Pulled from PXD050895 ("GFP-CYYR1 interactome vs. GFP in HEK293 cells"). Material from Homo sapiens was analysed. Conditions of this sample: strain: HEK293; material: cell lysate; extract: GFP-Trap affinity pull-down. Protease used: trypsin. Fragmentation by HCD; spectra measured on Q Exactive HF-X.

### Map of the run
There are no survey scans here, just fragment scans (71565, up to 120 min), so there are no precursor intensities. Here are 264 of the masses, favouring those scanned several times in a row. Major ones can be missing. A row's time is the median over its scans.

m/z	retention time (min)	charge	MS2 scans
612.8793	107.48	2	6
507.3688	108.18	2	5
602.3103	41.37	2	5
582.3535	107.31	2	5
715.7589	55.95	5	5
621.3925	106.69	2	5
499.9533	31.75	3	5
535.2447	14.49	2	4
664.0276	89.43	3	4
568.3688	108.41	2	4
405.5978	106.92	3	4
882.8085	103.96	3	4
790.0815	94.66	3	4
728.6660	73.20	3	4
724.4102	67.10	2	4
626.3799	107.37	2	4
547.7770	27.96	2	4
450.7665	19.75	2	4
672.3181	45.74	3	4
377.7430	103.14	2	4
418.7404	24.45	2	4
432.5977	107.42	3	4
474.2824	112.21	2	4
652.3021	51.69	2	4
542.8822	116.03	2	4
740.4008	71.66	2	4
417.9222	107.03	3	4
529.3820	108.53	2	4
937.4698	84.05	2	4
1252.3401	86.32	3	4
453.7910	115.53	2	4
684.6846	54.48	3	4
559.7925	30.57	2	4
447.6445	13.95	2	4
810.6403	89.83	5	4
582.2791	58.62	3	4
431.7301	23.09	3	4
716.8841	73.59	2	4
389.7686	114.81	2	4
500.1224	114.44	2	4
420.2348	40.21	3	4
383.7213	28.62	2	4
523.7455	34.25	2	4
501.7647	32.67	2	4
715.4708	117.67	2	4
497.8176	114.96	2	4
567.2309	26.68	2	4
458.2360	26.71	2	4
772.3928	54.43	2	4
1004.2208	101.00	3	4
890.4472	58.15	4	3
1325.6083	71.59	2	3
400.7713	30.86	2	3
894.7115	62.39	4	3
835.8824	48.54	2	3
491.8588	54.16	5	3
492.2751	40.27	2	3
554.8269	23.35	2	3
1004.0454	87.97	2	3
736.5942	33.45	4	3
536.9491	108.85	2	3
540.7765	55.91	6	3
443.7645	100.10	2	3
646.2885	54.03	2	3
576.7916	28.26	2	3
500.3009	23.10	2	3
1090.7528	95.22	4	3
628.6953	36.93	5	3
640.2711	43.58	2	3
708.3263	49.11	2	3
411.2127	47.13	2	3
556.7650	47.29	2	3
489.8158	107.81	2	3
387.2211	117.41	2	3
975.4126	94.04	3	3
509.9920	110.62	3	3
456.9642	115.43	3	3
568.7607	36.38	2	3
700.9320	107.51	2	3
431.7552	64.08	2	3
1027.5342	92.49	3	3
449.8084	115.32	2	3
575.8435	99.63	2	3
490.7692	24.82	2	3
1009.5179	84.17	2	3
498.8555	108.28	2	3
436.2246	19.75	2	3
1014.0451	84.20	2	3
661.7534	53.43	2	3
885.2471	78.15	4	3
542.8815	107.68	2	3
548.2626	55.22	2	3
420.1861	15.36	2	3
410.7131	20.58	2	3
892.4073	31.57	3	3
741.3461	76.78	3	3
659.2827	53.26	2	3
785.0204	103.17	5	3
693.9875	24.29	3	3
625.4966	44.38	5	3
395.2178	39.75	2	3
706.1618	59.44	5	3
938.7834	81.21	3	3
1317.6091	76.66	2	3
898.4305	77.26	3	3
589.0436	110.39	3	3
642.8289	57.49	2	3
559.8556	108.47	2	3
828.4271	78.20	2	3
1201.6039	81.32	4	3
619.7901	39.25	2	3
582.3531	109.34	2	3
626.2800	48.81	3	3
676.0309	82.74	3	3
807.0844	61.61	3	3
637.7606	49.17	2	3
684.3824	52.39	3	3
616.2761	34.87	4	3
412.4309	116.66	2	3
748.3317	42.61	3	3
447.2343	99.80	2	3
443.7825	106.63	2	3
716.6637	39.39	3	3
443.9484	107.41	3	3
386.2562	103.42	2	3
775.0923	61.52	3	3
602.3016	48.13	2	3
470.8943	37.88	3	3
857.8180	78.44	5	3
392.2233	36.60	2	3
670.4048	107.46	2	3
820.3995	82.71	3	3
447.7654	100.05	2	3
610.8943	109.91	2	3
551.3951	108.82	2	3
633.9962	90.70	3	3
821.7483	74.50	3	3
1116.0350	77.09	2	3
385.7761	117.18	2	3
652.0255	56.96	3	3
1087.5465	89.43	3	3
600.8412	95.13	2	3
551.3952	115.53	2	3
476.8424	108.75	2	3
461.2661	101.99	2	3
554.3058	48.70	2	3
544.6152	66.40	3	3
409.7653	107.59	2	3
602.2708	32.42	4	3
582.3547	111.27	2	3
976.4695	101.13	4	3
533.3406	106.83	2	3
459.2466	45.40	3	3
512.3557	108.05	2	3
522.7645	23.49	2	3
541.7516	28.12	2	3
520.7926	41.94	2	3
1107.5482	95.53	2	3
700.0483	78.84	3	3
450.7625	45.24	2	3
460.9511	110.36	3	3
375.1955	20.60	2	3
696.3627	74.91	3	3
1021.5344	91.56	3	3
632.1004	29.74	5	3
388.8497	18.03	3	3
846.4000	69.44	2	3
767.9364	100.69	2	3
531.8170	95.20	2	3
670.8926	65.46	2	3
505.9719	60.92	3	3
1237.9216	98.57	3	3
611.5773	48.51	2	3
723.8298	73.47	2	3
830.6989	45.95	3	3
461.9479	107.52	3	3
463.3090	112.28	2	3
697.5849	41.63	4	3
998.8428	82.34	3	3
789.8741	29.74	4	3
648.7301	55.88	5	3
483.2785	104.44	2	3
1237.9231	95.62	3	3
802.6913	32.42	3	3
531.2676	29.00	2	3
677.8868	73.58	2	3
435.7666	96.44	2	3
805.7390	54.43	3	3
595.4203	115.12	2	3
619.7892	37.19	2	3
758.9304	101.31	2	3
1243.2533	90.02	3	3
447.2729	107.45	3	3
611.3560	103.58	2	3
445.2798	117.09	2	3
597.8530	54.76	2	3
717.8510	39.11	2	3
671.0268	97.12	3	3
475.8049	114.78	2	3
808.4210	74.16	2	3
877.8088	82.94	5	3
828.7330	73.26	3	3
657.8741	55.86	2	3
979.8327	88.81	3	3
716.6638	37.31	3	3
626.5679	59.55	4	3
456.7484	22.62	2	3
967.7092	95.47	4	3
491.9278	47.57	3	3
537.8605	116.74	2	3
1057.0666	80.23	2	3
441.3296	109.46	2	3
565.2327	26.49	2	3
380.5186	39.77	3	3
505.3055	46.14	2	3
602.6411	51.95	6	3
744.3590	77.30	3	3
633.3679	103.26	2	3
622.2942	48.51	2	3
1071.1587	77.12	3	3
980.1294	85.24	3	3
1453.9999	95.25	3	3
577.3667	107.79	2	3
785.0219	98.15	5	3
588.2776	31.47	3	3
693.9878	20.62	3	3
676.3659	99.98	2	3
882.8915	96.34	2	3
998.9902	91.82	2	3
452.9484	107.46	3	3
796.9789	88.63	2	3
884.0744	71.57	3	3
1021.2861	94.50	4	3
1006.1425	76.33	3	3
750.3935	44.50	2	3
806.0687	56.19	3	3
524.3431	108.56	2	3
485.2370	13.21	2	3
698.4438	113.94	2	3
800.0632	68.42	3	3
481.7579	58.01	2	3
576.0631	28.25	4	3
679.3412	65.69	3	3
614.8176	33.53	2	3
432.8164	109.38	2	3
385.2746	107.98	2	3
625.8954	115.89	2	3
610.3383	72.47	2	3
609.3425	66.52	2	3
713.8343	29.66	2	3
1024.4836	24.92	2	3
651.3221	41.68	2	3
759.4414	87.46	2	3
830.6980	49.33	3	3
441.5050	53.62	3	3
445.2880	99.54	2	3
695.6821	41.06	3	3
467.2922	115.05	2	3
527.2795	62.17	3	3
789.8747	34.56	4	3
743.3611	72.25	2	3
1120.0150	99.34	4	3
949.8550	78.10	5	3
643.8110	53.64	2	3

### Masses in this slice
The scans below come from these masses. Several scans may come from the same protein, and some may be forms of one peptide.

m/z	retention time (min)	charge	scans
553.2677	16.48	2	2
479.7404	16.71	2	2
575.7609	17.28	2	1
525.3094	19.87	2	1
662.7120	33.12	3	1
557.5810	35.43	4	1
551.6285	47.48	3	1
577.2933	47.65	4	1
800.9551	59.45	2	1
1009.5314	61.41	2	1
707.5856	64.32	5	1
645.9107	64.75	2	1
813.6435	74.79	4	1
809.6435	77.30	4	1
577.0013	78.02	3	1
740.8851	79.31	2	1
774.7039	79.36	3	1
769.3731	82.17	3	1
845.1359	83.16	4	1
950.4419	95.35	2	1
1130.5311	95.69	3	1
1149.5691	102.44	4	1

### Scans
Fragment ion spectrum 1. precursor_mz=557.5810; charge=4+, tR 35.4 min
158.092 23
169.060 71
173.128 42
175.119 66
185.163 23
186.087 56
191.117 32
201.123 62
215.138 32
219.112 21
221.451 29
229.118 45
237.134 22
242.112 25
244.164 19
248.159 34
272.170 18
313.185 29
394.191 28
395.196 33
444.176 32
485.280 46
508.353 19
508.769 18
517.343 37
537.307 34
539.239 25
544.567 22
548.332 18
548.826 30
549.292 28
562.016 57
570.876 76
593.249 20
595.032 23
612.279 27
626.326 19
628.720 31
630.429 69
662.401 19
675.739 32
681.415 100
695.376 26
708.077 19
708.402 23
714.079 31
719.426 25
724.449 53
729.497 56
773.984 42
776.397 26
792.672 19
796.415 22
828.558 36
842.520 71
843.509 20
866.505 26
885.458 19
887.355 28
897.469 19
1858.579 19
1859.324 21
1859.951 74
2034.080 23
Ranked matches:
  ANGTTVHVGIHPSKVVITRLK (prob. 0.99)
Protein: Large ribosomal subunit protein uL24 (RPL26, P61254) (or a close relative)
Ions assigned: 517.343 [y4], 630.429 [y5], 729.497 [y6], 828.558 [y7], 570.876 [y10²⁺], 724.449 [y13²⁺], 773.984 [y14²⁺], 842.520 [y15²⁺], 562.016 [y15³⁺], 595.032 [y16³⁺], 628.720 [y17³⁺], 662.401 [y18³⁺], 681.415 [y19³⁺], 719.426 [y20³⁺], 186.087 [b2], 169.060 [b2-NH3], 158.092 [a2], 313.185 [int. PSK]

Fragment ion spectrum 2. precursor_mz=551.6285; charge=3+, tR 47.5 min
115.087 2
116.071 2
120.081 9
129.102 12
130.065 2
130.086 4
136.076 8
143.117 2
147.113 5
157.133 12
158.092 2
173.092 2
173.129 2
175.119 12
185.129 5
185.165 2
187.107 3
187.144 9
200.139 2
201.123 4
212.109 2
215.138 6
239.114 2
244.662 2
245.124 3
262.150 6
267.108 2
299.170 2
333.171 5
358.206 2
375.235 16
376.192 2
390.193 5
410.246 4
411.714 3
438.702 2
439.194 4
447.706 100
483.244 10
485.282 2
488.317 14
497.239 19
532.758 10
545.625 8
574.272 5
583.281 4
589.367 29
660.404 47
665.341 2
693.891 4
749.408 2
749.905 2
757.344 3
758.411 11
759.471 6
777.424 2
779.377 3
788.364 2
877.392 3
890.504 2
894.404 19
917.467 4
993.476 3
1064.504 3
Ranked matches:
  HERIENDVATILSR (prob. 0.99)
Protein: Actin-binding protein WASF1 (WASF1, Q92558)
Ions assigned: 175.119 [y1], 262.150 [y2], 375.235 [y3], 488.317 [y4], 244.662 [y4²⁺], 589.367 [y5], 660.404 [y6], 759.471 [y7], 693.891 [y12²⁺], 758.411 [y13²⁺], 267.108 [b2], 212.109 [b3²⁺], 665.341 [b5], 333.171 [b5²⁺], 779.377 [b6], 390.193 [b6²⁺], 894.404 [b7], 447.706 [b7²⁺], 993.476 [b8], 497.239 [b8²⁺], 1064.504 [b9], 532.758 [b9²⁺], 583.281 [b10²⁺], 158.092 [y1-NH3], 245.124 [y2-NH3], 358.206 [y3-NH3], 749.408 [y13-H2O²⁺], 749.905 [y13-NH3²⁺], 438.702 [b7-H2O²⁺], 439.194 [b7-NH3²⁺], 574.272 [b10-H2O²⁺], 239.114 [a2], 545.625 [p-H2O³⁺], 173.092 [int. AT], 173.129 [int. LS-CO], 187.144 [int. TI-CO], 201.123 [int. LS], 215.138 [int. TI]

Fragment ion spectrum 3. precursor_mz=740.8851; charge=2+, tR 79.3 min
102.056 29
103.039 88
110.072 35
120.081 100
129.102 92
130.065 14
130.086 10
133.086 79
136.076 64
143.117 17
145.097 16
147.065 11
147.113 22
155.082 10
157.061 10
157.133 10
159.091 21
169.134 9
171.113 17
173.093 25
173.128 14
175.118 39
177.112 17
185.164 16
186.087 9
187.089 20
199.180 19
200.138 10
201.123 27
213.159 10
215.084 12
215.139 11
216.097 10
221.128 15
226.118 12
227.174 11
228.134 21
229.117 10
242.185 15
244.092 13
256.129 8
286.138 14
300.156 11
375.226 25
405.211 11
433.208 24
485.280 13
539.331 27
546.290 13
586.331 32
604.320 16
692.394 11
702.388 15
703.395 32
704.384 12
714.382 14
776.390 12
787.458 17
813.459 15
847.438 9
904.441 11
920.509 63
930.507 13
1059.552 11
Ranked matches:
  TATFENIVCVLNR isolated at M+1 (prob. 0.80)
  anything else (prob. 0.20)
Protein: TNF receptor-associated factor 2 (TRAF2, Q12933), if the peptide is right
Ions assigned: 175.118 [y1], 604.320 [y5], 703.395 [y6], 930.507 [y8], 1059.552 [y9], 173.093 [b2], 155.082 [b2-H2O], 256.129 [b3-H2O], 145.097 [a2], 102.056 [immonium E], 120.081 [immonium F]

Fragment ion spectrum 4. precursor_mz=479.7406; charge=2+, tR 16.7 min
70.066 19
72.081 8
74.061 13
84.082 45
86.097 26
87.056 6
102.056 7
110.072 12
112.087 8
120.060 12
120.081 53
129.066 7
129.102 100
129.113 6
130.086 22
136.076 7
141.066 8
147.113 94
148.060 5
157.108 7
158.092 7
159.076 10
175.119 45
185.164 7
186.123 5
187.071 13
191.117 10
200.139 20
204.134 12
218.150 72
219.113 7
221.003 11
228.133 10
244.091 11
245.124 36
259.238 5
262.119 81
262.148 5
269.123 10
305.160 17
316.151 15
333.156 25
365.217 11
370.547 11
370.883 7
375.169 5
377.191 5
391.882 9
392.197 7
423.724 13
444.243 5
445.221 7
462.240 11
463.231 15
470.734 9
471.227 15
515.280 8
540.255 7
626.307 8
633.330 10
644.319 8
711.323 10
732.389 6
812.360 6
Ranked matches:
  RGYYNGTK (prob. 0.95)
Protein: Peptidyl-prolyl cis-trans isomerase-like 1 (PPIL1, Q9Y3C6)
Ions assigned: 147.113 [y1], 377.191 [b3], 540.255 [b4], 711.323 [b6], 812.360 [b7], 129.102 [y1-H2O], 130.086 [y1-NH3], 262.119 [b4-NH3²⁺], 129.113 [a1], 470.734 [p-H2O²⁺], 471.227 [p-NH3²⁺], 74.061 [immonium T], 84.082 [immonium K-NH3], 87.056 [immonium N], 112.087 [immonium R-NH3], 136.076 [immonium Y]

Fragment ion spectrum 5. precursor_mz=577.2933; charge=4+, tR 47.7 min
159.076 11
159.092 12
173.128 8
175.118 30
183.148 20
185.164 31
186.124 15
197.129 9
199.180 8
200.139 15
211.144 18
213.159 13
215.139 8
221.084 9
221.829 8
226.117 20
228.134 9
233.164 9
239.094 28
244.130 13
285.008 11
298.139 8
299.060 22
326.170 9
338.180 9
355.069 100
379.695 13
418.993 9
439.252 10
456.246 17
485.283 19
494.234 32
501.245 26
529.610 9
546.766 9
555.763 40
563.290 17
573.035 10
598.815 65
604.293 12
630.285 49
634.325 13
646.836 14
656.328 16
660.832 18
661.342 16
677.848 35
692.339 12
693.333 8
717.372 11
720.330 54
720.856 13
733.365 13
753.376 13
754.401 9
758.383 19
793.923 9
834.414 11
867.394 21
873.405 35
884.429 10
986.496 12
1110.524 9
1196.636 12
Ranked matches:
  VIENPAEAQSAALEEGHAWRK (prob. 0.90)
Protein: Growth factor receptor-bound protein 10 (GRB10, Q13322)
Ions assigned: 754.401 [y6], 563.290 [y9²⁺], 1196.636 [y10], 598.815 [y10²⁺], 634.325 [y11²⁺], 677.848 [y12²⁺], 213.159 [b2], 456.246 [b4], 753.376 [b7], 1110.524 [b11], 733.365 [y13-NH3²⁺], 185.164 [a2], 573.035 [p-NH3⁴⁺], 298.139 [int. PAE], 159.092 [immonium W]

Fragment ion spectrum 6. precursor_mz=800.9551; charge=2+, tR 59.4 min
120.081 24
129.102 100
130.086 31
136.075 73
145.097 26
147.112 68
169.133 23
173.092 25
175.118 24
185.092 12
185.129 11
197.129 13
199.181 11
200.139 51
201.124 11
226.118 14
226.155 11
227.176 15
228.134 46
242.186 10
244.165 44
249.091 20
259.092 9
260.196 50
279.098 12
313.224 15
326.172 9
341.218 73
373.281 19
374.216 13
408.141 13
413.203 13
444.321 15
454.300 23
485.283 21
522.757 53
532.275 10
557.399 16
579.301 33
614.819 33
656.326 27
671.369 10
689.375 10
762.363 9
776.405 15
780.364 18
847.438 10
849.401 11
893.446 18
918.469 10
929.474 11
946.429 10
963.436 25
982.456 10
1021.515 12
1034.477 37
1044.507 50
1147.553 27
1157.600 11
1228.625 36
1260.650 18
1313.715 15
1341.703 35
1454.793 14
Ranked matches:
  GPIEQVYQEIAILK (prob. 0.80)
  anything else (prob. 0.20)
Protein: Calcium/calmodulin-dependent protein kinase kinase 2 (CAMKK2, Q96RR4), if the peptide is right
Ions assigned: 147.112 [y1], 260.196 [y2], 373.281 [y3], 444.321 [y4], 557.399 [y5], 1044.507 [b9], 1157.600 [b10], 1228.625 [b11], 1341.703 [b12], 1454.793 [b13], 129.102 [y1-H2O], 130.086 [y1-NH3], 242.186 [y2-H2O], 1313.715 [a12], 136.075 [immonium Y]

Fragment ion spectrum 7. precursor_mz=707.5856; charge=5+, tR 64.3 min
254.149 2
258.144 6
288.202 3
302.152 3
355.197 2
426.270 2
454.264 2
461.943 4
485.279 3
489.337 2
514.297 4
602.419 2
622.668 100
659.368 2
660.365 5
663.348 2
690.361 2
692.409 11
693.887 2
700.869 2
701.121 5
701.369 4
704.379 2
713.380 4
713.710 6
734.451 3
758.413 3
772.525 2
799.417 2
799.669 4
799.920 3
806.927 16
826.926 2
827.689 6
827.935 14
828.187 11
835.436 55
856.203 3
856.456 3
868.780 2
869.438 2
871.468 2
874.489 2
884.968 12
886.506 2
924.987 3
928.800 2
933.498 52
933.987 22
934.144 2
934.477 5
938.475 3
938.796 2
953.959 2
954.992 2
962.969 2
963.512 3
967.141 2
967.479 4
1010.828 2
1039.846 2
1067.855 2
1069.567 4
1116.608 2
Ranked matches:
  IIIKEHPVIESHPDNALEDLRLDKPFPELR (prob. 0.90)
Protein: NEDD8-activating enzyme E1 regulatory subunit (NAE1, Q13564)
Ions assigned: 288.202 [y2], 514.297 [y4], 758.413 [y6], 886.506 [y7], 692.409 [y11²⁺], 461.943 [y11³⁺], 963.512 [y16²⁺], 1069.567 [y18²⁺], 713.380 [y18³⁺], 868.780 [y22³⁺], 934.144 [y24³⁺], 734.451 [b6], 954.992 [y16-NH3²⁺], 713.710 [y18³⁺ M+1], 934.477 [y24³⁺ M+1]
Another precursor seems to contribute: SGLPVGPENGVELSKEELIR (3+, m/z 708.38): 258.144 [b3], 355.197 [b4], 454.264 [b5], 659.368 [y5], 874.489 [y7]

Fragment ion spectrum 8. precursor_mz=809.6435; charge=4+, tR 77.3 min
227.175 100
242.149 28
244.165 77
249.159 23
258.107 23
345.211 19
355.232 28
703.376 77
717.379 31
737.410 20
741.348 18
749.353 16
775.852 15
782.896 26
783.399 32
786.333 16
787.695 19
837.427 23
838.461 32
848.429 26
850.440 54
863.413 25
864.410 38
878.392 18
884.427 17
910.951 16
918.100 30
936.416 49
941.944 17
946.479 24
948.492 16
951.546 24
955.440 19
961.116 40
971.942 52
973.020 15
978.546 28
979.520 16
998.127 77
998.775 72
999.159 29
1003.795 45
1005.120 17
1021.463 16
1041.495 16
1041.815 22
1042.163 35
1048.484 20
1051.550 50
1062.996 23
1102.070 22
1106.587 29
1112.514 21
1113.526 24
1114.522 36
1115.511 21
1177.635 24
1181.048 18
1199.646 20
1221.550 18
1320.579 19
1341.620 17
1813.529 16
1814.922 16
Ranked matches:
  ILQEYVEHQVDDAMMANAAQKFPFNTPK (prob. 0.99)
Protein: Asparagine synthetase [glutamine-hydrolyzing] (ASNS, P08243)
Ions assigned: 244.165 [y2], 345.211 [y3], 703.376 [y6], 850.440 [y7], 978.546 [y8], 1106.587 [y9], 1177.635 [y10], 717.379 [y13²⁺], 782.896 [y14²⁺], 848.429 [y15²⁺], 1048.484 [y19²⁺], 1112.514 [y20²⁺], 1181.048 [y21²⁺], 787.695 [y21³⁺], 918.100 [y24³⁺], 961.116 [y25³⁺], 1003.795 [y26³⁺], 1041.495 [y27³⁺], 227.175 [b2], 355.232 [b3], 998.127 [b26³⁺], 1021.463 [b18-NH3²⁺], 242.149 [int. LQ], 258.107 [int. QE], 783.399 [y14²⁺ M+1]

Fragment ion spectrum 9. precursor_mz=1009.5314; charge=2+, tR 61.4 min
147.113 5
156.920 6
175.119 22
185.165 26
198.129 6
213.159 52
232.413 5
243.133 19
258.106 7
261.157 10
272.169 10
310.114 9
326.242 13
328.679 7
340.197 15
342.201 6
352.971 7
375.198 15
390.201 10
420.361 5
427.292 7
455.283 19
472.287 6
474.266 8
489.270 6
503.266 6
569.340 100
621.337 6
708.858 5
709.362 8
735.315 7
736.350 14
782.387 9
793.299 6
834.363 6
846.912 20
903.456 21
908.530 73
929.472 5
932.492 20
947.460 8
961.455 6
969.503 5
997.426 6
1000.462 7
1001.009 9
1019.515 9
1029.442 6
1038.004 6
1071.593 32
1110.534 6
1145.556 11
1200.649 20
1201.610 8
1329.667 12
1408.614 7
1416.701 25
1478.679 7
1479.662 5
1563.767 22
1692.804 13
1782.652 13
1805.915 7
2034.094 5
Ranked matches:
  LVIEFSEEYPNKPPTVR (prob. 0.99)
Protein: Ubiquitin-conjugating enzyme E2 B (UBE2B, P63146)
Ions assigned: 175.119 [y1], 472.287 [y4], 569.340 [y5], 908.530 [y8], 1071.593 [y9], 1200.649 [y10], 1329.667 [y11], 1416.701 [y12], 708.858 [y12²⁺], 1563.767 [y13], 782.387 [y13²⁺], 1692.804 [y14], 846.912 [y14²⁺], 1805.915 [y15], 903.456 [y15²⁺], 213.159 [b2], 326.242 [b3], 455.283 [b4], 947.460 [b8], 1110.534 [b9], 929.472 [b8-H2O], 185.165 [a2], 427.292 [a4], 1001.009 [p-NH3²⁺], 243.133 [int. IE], 340.197 [int. PNK], 342.201 [int. VIE], 390.201 [int. IEF], 489.270 [int. VIEF], 709.362 [y12²⁺ M+1]

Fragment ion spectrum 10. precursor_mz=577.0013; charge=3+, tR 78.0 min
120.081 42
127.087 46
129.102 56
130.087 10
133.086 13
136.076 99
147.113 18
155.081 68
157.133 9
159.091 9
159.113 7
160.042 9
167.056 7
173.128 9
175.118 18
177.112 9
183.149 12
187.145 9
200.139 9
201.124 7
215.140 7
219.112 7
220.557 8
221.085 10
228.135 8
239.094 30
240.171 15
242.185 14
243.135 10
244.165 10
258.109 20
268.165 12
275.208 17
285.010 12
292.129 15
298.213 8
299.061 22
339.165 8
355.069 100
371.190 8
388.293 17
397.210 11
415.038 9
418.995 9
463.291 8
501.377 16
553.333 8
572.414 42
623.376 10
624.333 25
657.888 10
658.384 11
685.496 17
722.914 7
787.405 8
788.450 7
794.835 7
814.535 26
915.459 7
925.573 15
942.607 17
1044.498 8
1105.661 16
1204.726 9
Ranked matches:
  GPIEQVYQEIAILKK (prob. 0.99)
Protein: Calcium/calmodulin-dependent protein kinase kinase 2 (CAMKK2, Q96RR4)
Ions assigned: 147.113 [y1], 275.208 [y2], 388.293 [y3], 501.377 [y4], 572.414 [y5], 685.496 [y6], 814.535 [y7], 942.607 [y8], 1105.661 [y9], 553.333 [y9²⁺], 1204.726 [y10], 155.081 [b2], 268.165 [b3], 397.210 [b4], 624.333 [b6], 787.405 [b7], 915.459 [b8], 1044.498 [b9], 129.102 [y1-H2O], 130.087 [y1-NH3], 925.573 [y8-NH3], 463.291 [y8-NH3²⁺], 657.888 [y11-H2O²⁺], 658.384 [y11-NH3²⁺], 722.914 [y12-NH3²⁺], 127.087 [a2], 240.171 [a3], 200.139 [int. QV-CO], 215.140 [int. IE-CO], 228.135 [int. QV], 242.185 [int. LK], 243.135 [int. IE], 258.109 [int. EQ], 292.129 [int. YQ], 298.213 [int. IAI], 371.190 [int. IEQ], 136.076 [immonium Y]

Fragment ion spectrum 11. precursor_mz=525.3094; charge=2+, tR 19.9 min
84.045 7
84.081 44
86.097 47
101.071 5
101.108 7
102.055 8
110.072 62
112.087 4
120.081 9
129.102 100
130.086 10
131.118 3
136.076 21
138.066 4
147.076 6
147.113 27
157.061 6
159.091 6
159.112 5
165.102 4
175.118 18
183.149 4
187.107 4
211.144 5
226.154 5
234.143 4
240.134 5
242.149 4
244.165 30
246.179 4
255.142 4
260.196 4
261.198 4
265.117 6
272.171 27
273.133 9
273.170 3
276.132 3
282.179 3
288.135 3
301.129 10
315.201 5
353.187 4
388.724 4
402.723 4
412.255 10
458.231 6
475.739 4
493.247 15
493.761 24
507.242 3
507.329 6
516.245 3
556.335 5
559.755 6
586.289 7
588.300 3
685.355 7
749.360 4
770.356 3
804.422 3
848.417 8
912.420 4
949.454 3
Ranked matches:
  KLDHPNVVK (prob. 0.55)
  RVPSPTPAPK (prob. 0.20)
  anything else (prob. 0.25)
Another sequence also explains some of the peaks.
Protein: Calcium/calmodulin-dependent protein kinase kinase 2 (CAMKK2, Q96RR4), if the peptide is right
Ions assigned for the leading candidate: 147.113 [y1], 246.179 [y2], 556.335 [y5], 353.187 [b6²⁺], 804.422 [b7], 402.723 [b7²⁺], 129.102 [y1-H2O], 130.086 [y1-NH3], 101.108 [a1], 84.081 [immonium K-NH3], 86.097 [immonium L/I], 110.072 [immonium H]

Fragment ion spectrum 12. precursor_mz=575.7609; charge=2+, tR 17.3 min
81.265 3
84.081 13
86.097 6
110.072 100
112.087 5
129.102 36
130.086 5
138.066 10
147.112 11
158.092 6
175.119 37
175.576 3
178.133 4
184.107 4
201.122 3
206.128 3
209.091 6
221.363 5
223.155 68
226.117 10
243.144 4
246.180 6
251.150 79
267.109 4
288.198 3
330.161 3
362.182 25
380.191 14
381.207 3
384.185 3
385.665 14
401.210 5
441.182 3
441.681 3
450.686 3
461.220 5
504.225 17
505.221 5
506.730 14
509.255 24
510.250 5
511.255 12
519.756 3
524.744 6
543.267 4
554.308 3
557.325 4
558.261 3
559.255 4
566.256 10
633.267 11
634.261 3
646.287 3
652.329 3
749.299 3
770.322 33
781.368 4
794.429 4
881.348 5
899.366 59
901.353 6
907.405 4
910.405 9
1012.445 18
Ranked matches:
  HLEHECPER isolated at M+1 (prob. 0.99)
Protein: TNF receptor-associated factor 2 (TRAF2, Q12933)
Ions assigned: 175.119 [y1], 401.210 [y3], 504.225 [y4], 633.267 [y5], 770.322 [y6], 385.665 [y6²⁺], 899.366 [y7], 1012.445 [y8], 506.730 [y8²⁺], 251.150 [b2], 380.191 [b3], 646.287 [b5], 749.299 [b6], 158.092 [y1-NH3], 384.185 [y3-NH3], 881.348 [y7-H2O], 441.182 [y7-H2O²⁺], 441.681 [y7-NH3²⁺], 362.182 [b3-H2O], 223.155 [a2], 566.256 [p-H2O²⁺], 267.109 [int. EH], 86.097 [immonium L/I], 110.072 [immonium H], 112.087 [immonium R-NH3]

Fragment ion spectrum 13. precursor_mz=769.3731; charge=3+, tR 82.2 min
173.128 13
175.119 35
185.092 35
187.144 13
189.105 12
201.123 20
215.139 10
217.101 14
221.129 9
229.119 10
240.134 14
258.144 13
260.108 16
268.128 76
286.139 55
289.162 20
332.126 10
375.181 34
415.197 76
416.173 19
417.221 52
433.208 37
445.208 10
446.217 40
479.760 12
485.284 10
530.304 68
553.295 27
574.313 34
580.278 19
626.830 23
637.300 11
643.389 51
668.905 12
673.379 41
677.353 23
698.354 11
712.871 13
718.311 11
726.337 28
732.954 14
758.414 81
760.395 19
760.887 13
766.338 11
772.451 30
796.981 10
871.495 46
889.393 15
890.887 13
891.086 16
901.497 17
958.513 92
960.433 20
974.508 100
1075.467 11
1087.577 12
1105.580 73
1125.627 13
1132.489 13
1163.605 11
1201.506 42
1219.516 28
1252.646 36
Ranked matches:
  MFHPNVYADGSICLDILQNR (prob. 0.99)
Protein: Ubiquitin-conjugating enzyme E2 B (UBE2B, P63146) (or a close relative)
Ions assigned: 175.119 [y1], 289.162 [y2], 417.221 [y3], 530.304 [y4], 643.389 [y5], 758.414 [y6], 871.495 [y7], 974.508 [y8], 416.173 [b3], 726.337 [b6], 889.393 [b7], 445.208 [b7²⁺], 960.433 [b8], 1075.467 [b9], 1132.489 [b10], 1219.516 [b11], 718.311 [b13²⁺], 1201.506 [b11-H2O], 766.338 [b14-NH3²⁺], 240.134 [int. GSI-H2O], 258.144 [int. GSI], 332.126 [int. CLD]

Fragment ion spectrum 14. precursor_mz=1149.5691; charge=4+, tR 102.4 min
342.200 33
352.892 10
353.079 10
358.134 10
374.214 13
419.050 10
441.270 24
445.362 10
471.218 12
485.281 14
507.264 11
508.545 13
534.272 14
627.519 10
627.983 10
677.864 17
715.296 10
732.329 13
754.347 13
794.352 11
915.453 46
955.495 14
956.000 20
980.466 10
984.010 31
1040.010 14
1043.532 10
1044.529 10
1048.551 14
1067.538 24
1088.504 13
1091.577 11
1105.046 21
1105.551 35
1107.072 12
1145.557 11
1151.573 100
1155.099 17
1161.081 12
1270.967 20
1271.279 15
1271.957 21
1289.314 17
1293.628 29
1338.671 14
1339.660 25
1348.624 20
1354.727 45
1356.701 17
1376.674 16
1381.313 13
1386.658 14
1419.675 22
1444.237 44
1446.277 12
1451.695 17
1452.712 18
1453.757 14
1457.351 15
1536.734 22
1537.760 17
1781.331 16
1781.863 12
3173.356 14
Ranked matches:
  LVEVLDDPNEDHLYM[Oxidation]VFELVNQGPVMEVPTLKPLSEDQAR (prob. 0.90)
Protein: Calcium/calmodulin-dependent protein kinase kinase 2 (CAMKK2, Q96RR4)
Ions assigned: 374.214 [y3], 915.453 [y8], 1043.532 [y9], 1354.727 [y12], 677.864 [y12²⁺], 485.281 [y13³⁺], 955.495 [y17²⁺], 984.010 [y18²⁺], 1105.046 [y20²⁺], 1271.279 [y33³⁺], 342.200 [b3], 441.270 [b4], 956.000 [y17²⁺ M+1], 1044.529 [y9 M+1], 1105.551 [y20²⁺ M+1]

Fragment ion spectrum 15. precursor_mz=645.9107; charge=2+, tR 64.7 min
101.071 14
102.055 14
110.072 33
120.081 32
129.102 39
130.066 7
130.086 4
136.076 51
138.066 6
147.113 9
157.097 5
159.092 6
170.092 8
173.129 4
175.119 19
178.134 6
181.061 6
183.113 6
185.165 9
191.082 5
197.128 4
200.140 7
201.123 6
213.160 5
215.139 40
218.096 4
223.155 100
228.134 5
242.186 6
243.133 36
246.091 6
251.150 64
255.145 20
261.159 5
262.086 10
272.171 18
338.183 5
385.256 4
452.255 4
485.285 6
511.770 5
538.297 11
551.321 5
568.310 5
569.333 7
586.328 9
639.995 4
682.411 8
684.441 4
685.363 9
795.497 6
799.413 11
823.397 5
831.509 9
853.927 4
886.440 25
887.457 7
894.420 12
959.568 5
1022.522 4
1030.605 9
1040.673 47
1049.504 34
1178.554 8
Ranked matches:
  HIPSLATVILVK (prob. 0.60)
  anything else (prob. 0.40)
Protein: Calcium/calmodulin-dependent protein kinase kinase 2 (CAMKK2, Q96RR4), if the peptide is right
Ions assigned: 147.113 [y1], 1040.673 [y10], 251.150 [b2], 129.102 [y1-H2O], 130.086 [y1-NH3], 223.155 [a2], 569.333 [int. PSLATV], 110.072 [immonium H]
Another precursor seems to contribute: LEYSNFSIRY (2+, m/z 646.32): 243.133 [b2], 338.183 [y2], 538.297 [y4], 685.363 [y5], 799.413 [y6], 886.440 [y7], 1049.504 [y8], 1178.554 [y9]

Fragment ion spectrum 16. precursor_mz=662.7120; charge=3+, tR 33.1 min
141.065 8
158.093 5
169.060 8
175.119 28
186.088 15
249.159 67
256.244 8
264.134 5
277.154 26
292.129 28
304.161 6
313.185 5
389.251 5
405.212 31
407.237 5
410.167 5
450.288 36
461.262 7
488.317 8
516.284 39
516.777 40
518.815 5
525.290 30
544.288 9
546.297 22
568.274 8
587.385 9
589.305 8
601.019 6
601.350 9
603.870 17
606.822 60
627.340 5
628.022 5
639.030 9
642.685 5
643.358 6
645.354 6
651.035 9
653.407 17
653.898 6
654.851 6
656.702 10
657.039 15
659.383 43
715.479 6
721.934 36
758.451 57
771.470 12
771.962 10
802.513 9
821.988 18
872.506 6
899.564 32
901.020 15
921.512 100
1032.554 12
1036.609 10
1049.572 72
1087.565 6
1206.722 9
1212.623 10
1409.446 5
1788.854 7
Relative to scan 1, this peptide measures about 241.18 Da lighter. The peaks in common include that scan's b2. Moved by the same mass, divided by the ion's charge: scan 1's y5 to 389.251 (y3 here), y6 to 488.317 (y4 here), y7 to 587.385 (y5 here), y10²⁺ to 450.288 (y8²⁺ here), y13²⁺ to 603.870 (y11²⁺ here).
Ranked matches:
  ANGTTVHVGIHPSKVVITR (prob. 0.99)
Protein: Large ribosomal subunit protein uL24 (RPL26, P61254) (or a close relative)
Ions assigned: 175.119 [y1], 389.251 [y3], 488.317 [y4], 587.385 [y5], 715.479 [y6], 802.513 [y7], 899.564 [y8], 450.288 [y8²⁺], 1036.609 [y9], 518.815 [y9²⁺], 1206.722 [y11], 603.870 [y11²⁺], 653.407 [y12²⁺], 721.934 [y13²⁺], 771.470 [y14²⁺], 821.988 [y15²⁺], 872.506 [y16²⁺], 901.020 [y17²⁺], 601.019 [y17³⁺], 639.030 [y18³⁺], 186.088 [b2], 1087.565 [b11], 544.288 [b11²⁺], 169.060 [b2-NH3], 158.093 [a2], 656.702 [p-H2O³⁺], 657.039 [p-NH3³⁺], 313.185 [int. PSK], 407.237 [int. HVGI], 601.350 [y17³⁺ M+1]
Another precursor seems to contribute: IYQYVINKER (2+, m/z 663.36): 277.154 [b2], 304.161 [y2], 405.212 [b3], 546.297 [y4], 568.274 [b4], 659.383 [y5], 758.451 [y6], 921.512 [y7], 1049.572 [y8]

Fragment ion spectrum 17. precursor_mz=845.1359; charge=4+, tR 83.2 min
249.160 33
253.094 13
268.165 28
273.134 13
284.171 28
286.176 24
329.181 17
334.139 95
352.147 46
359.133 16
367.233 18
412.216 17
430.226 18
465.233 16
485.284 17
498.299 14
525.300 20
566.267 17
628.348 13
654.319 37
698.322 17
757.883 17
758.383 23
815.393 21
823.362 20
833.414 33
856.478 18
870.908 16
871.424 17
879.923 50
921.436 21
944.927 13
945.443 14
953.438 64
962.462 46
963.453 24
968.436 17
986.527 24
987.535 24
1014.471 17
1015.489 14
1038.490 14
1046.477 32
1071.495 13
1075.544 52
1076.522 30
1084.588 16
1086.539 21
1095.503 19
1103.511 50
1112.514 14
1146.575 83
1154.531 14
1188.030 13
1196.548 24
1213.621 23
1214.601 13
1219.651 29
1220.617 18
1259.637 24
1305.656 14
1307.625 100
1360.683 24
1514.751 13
Ranked matches:
  STYLGDWYSVNWM[Oxidation]EDSDVEDLTKETLHK (prob. 0.99)
Protein: Legumain (LGMN, Q99538)
Ions assigned: 284.171 [y2], 498.299 [y4], 856.478 [y7], 485.284 [y8²⁺], 1084.588 [y9], 1213.621 [y10], 1514.751 [y13], 757.883 [y13²⁺], 815.393 [y14²⁺], 879.923 [y15²⁺], 953.438 [y16²⁺], 1046.477 [y17²⁺], 1103.511 [y18²⁺], 1196.548 [y20²⁺], 352.147 [b3], 465.233 [b4], 823.362 [b7], 870.908 [y15-H2O²⁺], 871.424 [y15-NH3²⁺], 921.436 [y16-CH4SO²⁺], 944.927 [y16-NH3²⁺], 1014.471 [y17-CH4SO²⁺], 1071.495 [y18-CH4SO²⁺], 1188.030 [y20-NH3²⁺], 334.139 [b3-H2O], 1154.531 [b10-H2O], 359.133 [int. GDW], 758.383 [y13²⁺ M+1]

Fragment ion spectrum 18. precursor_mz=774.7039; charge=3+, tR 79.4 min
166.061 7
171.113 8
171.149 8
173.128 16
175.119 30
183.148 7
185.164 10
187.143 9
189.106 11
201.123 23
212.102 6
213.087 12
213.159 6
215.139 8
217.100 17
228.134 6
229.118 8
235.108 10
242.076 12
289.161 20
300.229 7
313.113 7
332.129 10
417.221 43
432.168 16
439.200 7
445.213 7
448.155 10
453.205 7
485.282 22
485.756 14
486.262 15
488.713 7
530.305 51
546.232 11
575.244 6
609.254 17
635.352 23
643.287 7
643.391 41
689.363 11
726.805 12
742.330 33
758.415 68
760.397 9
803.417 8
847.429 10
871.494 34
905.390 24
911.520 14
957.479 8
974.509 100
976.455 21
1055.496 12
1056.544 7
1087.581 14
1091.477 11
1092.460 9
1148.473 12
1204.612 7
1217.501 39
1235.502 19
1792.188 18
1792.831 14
Against scan 13, this peptide measures about 15.99 Da heavier. Recurring here: that scan's y1, y2, y3, y4, y5, y6, y7 and y8. Moved by the same mass, divided by the ion's charge: that scan's b3 to 432.168, b6 to 742.330, b7 to 905.390, b7²⁺ to 453.205, b9 to 1091.477.
Ranked matches:
  M[Oxidation]FHPNVYADGSICLDILQNR (prob. 0.99)
Protein: Ubiquitin-conjugating enzyme E2 B (UBE2B, P63146) (or a close relative)
Ions assigned: 175.119 [y1], 289.161 [y2], 417.221 [y3], 530.305 [y4], 643.391 [y5], 758.415 [y6], 871.494 [y7], 974.509 [y8], 1087.581 [y9], 432.168 [b3], 742.330 [b6], 905.390 [b7], 453.205 [b7²⁺], 488.713 [b8²⁺], 1091.477 [b9], 546.232 [b9²⁺], 1148.473 [b10], 1235.502 [b11], 1792.831 [b16], 957.479 [y8-NH3], 1217.501 [b11-H2O], 609.254 [b11-H2O²⁺], 173.128 [int. SI-CO], 189.106 [int. IC-CO], 201.123 [int. SI], 212.102 [int. PN], 217.100 [int. IC], 229.118 [int. LD], 235.108 [int. YA], 332.129 [int. CLD], 445.213 [int. ICLD]

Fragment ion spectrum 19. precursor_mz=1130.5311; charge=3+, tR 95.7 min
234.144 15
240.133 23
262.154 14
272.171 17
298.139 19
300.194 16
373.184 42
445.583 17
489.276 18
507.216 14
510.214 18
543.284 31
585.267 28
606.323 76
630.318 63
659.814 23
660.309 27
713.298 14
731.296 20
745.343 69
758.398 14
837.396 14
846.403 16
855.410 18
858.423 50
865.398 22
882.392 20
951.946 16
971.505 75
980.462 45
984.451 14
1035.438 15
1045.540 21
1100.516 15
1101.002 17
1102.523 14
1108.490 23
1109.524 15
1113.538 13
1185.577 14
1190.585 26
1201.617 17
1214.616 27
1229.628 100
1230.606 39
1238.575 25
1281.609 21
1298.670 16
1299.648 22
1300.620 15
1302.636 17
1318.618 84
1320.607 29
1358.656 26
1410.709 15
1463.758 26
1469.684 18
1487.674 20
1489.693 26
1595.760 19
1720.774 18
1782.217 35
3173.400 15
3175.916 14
Ranked matches:
  STPVSQLGSADFPEAPDPFQPLGADSGDPFQSK (prob. 0.60)
  anything else (prob. 0.40)
Protein: Epidermal growth factor receptor substrate 15-like 1 (EPS15L1, Q9UBC2), if the peptide is right
Ions assigned: 234.144 [y2], 606.323 [y5], 865.398 [y8], 1108.490 [y11], 1318.618 [y13], 659.814 [y13²⁺], 951.946 [y18²⁺], 1100.516 [y21²⁺], 1190.585 [b12], 1487.674 [b15], 1300.620 [y13-H2O], 837.396 [y16-NH3²⁺], 1469.684 [b15-H2O], 298.139 [int. PEA], 373.184 [int. PFQ], 585.267 [int. PDPFQ], 660.309 [y13²⁺ M+1]

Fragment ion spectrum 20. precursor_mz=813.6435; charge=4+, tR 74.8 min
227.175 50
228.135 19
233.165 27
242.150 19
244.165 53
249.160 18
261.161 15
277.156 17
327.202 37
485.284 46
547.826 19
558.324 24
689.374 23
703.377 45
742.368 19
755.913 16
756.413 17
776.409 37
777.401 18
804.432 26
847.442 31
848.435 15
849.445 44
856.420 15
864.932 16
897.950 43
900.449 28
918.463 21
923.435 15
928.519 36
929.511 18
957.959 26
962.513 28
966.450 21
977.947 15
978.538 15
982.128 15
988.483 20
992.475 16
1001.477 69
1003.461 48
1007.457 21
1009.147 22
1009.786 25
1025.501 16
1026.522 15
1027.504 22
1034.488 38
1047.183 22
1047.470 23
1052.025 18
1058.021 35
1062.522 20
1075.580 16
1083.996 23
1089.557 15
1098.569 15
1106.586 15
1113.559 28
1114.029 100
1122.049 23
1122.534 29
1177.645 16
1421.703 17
Against scan 8, this peptide measures about 16.00 Da heavier. Recurring here: that scan's b2, y2, y6, y8, y9 and y10. Moved by the same mass, divided by the ion's charge: scan 8's b26³⁺ to 1003.461, y15²⁺ to 856.420, y24³⁺ to 923.435, y25³⁺ to 966.450, y26³⁺ to 1009.147.
Ranked matches:
  ILQEYVEHQVDDAMM[Oxidation]ANAAQKFPFNTPK (prob. 0.55)
  ILQEYVEHQVDDAM[Oxidation]MANAAQKFPFNTPK (prob. 0.35)
These differ only in where the modification sits.
Protein: Asparagine synthetase [glutamine-hydrolyzing] (ASNS, P08243)
Ions assigned for the leading candidate: 244.165 [y2], 703.377 [y6], 978.538 [y8], 1106.586 [y9], 1177.645 [y10], 856.420 [y15²⁺], 923.435 [y24³⁺], 966.450 [y25³⁺], 1009.147 [y26³⁺], 227.175 [b2], 1003.461 [b26³⁺], 327.202 [y3-H2O], 1089.557 [y9-NH3]

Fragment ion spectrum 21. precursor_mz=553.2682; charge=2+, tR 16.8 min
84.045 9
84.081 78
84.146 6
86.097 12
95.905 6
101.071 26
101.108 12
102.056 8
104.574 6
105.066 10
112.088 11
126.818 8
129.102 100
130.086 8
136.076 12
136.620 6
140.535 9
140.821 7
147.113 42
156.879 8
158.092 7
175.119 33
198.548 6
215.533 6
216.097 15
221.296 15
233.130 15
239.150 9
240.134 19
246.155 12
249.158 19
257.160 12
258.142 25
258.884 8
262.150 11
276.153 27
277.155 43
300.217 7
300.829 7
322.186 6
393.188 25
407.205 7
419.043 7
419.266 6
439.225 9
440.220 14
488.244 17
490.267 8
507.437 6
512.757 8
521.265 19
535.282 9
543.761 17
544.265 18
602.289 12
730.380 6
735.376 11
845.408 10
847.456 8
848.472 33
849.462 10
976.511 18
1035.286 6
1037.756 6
Ranked matches:
  M[Oxidation]LDKNPESR (prob. 0.90)
Protein: Calcium/calmodulin-dependent protein kinase kinase 2 (CAMKK2, Q96RR4)
Ions assigned: 175.119 [y1], 262.150 [y2], 488.244 [y4], 602.289 [y5], 730.380 [y6], 845.408 [y7], 158.092 [y1-NH3], 233.130 [a2], 521.265 [p-CH4SO²⁺], 544.265 [p-H2O²⁺], 84.045 [immonium E-H2O], 84.081 [immonium K-NH3], 86.097 [immonium L/I], 101.108 [immonium K], 102.056 [immonium E], 112.088 [immonium R-NH3]

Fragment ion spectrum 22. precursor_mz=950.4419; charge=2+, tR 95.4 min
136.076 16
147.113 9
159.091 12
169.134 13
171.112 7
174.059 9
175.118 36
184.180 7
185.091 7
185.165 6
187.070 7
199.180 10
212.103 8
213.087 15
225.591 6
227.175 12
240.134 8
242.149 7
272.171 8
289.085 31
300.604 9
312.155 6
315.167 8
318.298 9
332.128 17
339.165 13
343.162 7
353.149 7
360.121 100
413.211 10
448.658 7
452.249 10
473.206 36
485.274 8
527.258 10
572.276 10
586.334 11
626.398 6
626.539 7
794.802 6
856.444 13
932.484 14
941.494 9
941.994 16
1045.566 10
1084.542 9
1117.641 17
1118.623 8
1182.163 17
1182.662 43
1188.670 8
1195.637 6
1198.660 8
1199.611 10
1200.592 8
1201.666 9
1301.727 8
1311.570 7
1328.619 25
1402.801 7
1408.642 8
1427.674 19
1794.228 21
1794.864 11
Ranked matches:
  [Acetyl]-MDALVEDDICILNHEK (prob. 0.99)
Protein: 5-azacytidine-induced protein 2 (AZI2, Q9H6S1)
Ions assigned: 147.113 [y1], 413.211 [y3], 527.258 [y4], 856.444 [y7], 1084.542 [y9], 1328.619 [y11], 1427.674 [y12], 174.059 [b1], 289.085 [b2], 360.121 [b3], 473.206 [b4], 572.276 [b5], 1311.570 [y11-NH3], 332.128 [a3]

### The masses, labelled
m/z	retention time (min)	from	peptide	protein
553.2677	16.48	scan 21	M[Oxidation]LDKNPESR	CAMKK2
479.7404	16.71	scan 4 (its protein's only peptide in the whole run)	RGYYNGTK	PPIL1 (rests on one peptide)
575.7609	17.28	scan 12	HLEHECPER isolated at M+1	TRAF2
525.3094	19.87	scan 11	KLDHPNVVK (uncertain)	CAMKK2, if the peptide is right
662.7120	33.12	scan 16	ANGTTVHVGIHPSKVVITR	RPL26 (or a close relative)
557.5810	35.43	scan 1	ANGTTVHVGIHPSKVVITRLK	RPL26 (or a close relative)
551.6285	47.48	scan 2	HERIENDVATILSR	WASF1
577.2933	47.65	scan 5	VIENPAEAQSAALEEGHAWRK	GRB10
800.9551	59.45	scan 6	GPIEQVYQEIAILK (uncertain)	CAMKK2, if the peptide is right
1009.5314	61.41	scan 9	LVIEFSEEYPNKPPTVR	UBE2B
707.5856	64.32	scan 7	IIIKEHPVIESHPDNALEDLRLDKPFPELR	NAE1
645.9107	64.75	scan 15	HIPSLATVILVK (uncertain)	CAMKK2, if the peptide is right
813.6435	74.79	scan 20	ILQEYVEHQVDDAMM[Oxidation]ANAAQKFPFNTPK (site uncertain)	ASNS
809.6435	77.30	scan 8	ILQEYVEHQVDDAMMANAAQKFPFNTPK	ASNS
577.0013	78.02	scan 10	GPIEQVYQEIAILKK	CAMKK2
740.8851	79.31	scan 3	TATFENIVCVLNR isolated at M+1 (uncertain)	TRAF2, if the peptide is right
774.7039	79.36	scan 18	M[Oxidation]FHPNVYADGSICLDILQNR	UBE2B (or a close relative)
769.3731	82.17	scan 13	MFHPNVYADGSICLDILQNR	UBE2B (or a close relative)
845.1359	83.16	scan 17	STYLGDWYSVNWM[Oxidation]EDSDVEDLTKETLHK	LGMN
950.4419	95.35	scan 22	[Acetyl]-MDALVEDDICILNHEK	AZI2
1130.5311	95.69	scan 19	STPVSQLGSADFPEAPDPFQPLGADSGDPFQSK (uncertain)	EPS15L1, if the peptide is right
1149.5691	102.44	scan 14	LVEVLDDPNEDHLYM[Oxidation]VFELVNQGPVMEVPTLKPLSEDQAR	CAMKK2

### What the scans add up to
- Scans 1 and 16: 2 peptides of Large ribosomal subunit protein uL24 (RPL26, P61254). These scans cover residues 90-110 of its 145 residues. Each could also come from a close relative.
- Scans 9, 13 and 18: 2 peptides of Ubiquitin-conjugating enzyme E2 B (UBE2B, P63146). These scans cover residues 55-71 and 76-95 of its 152 residues. 1 of the peptides could also come from a close relative.
- Scans 10, 14 and 21: 3 peptides of Calcium/calmodulin-dependent protein kinase kinase 2 (CAMKK2, Q96RR4). These scans cover residues 228-242, 251-290 and 426-434 of its 588 residues. Scans 6, 11 and 15 may belong here too.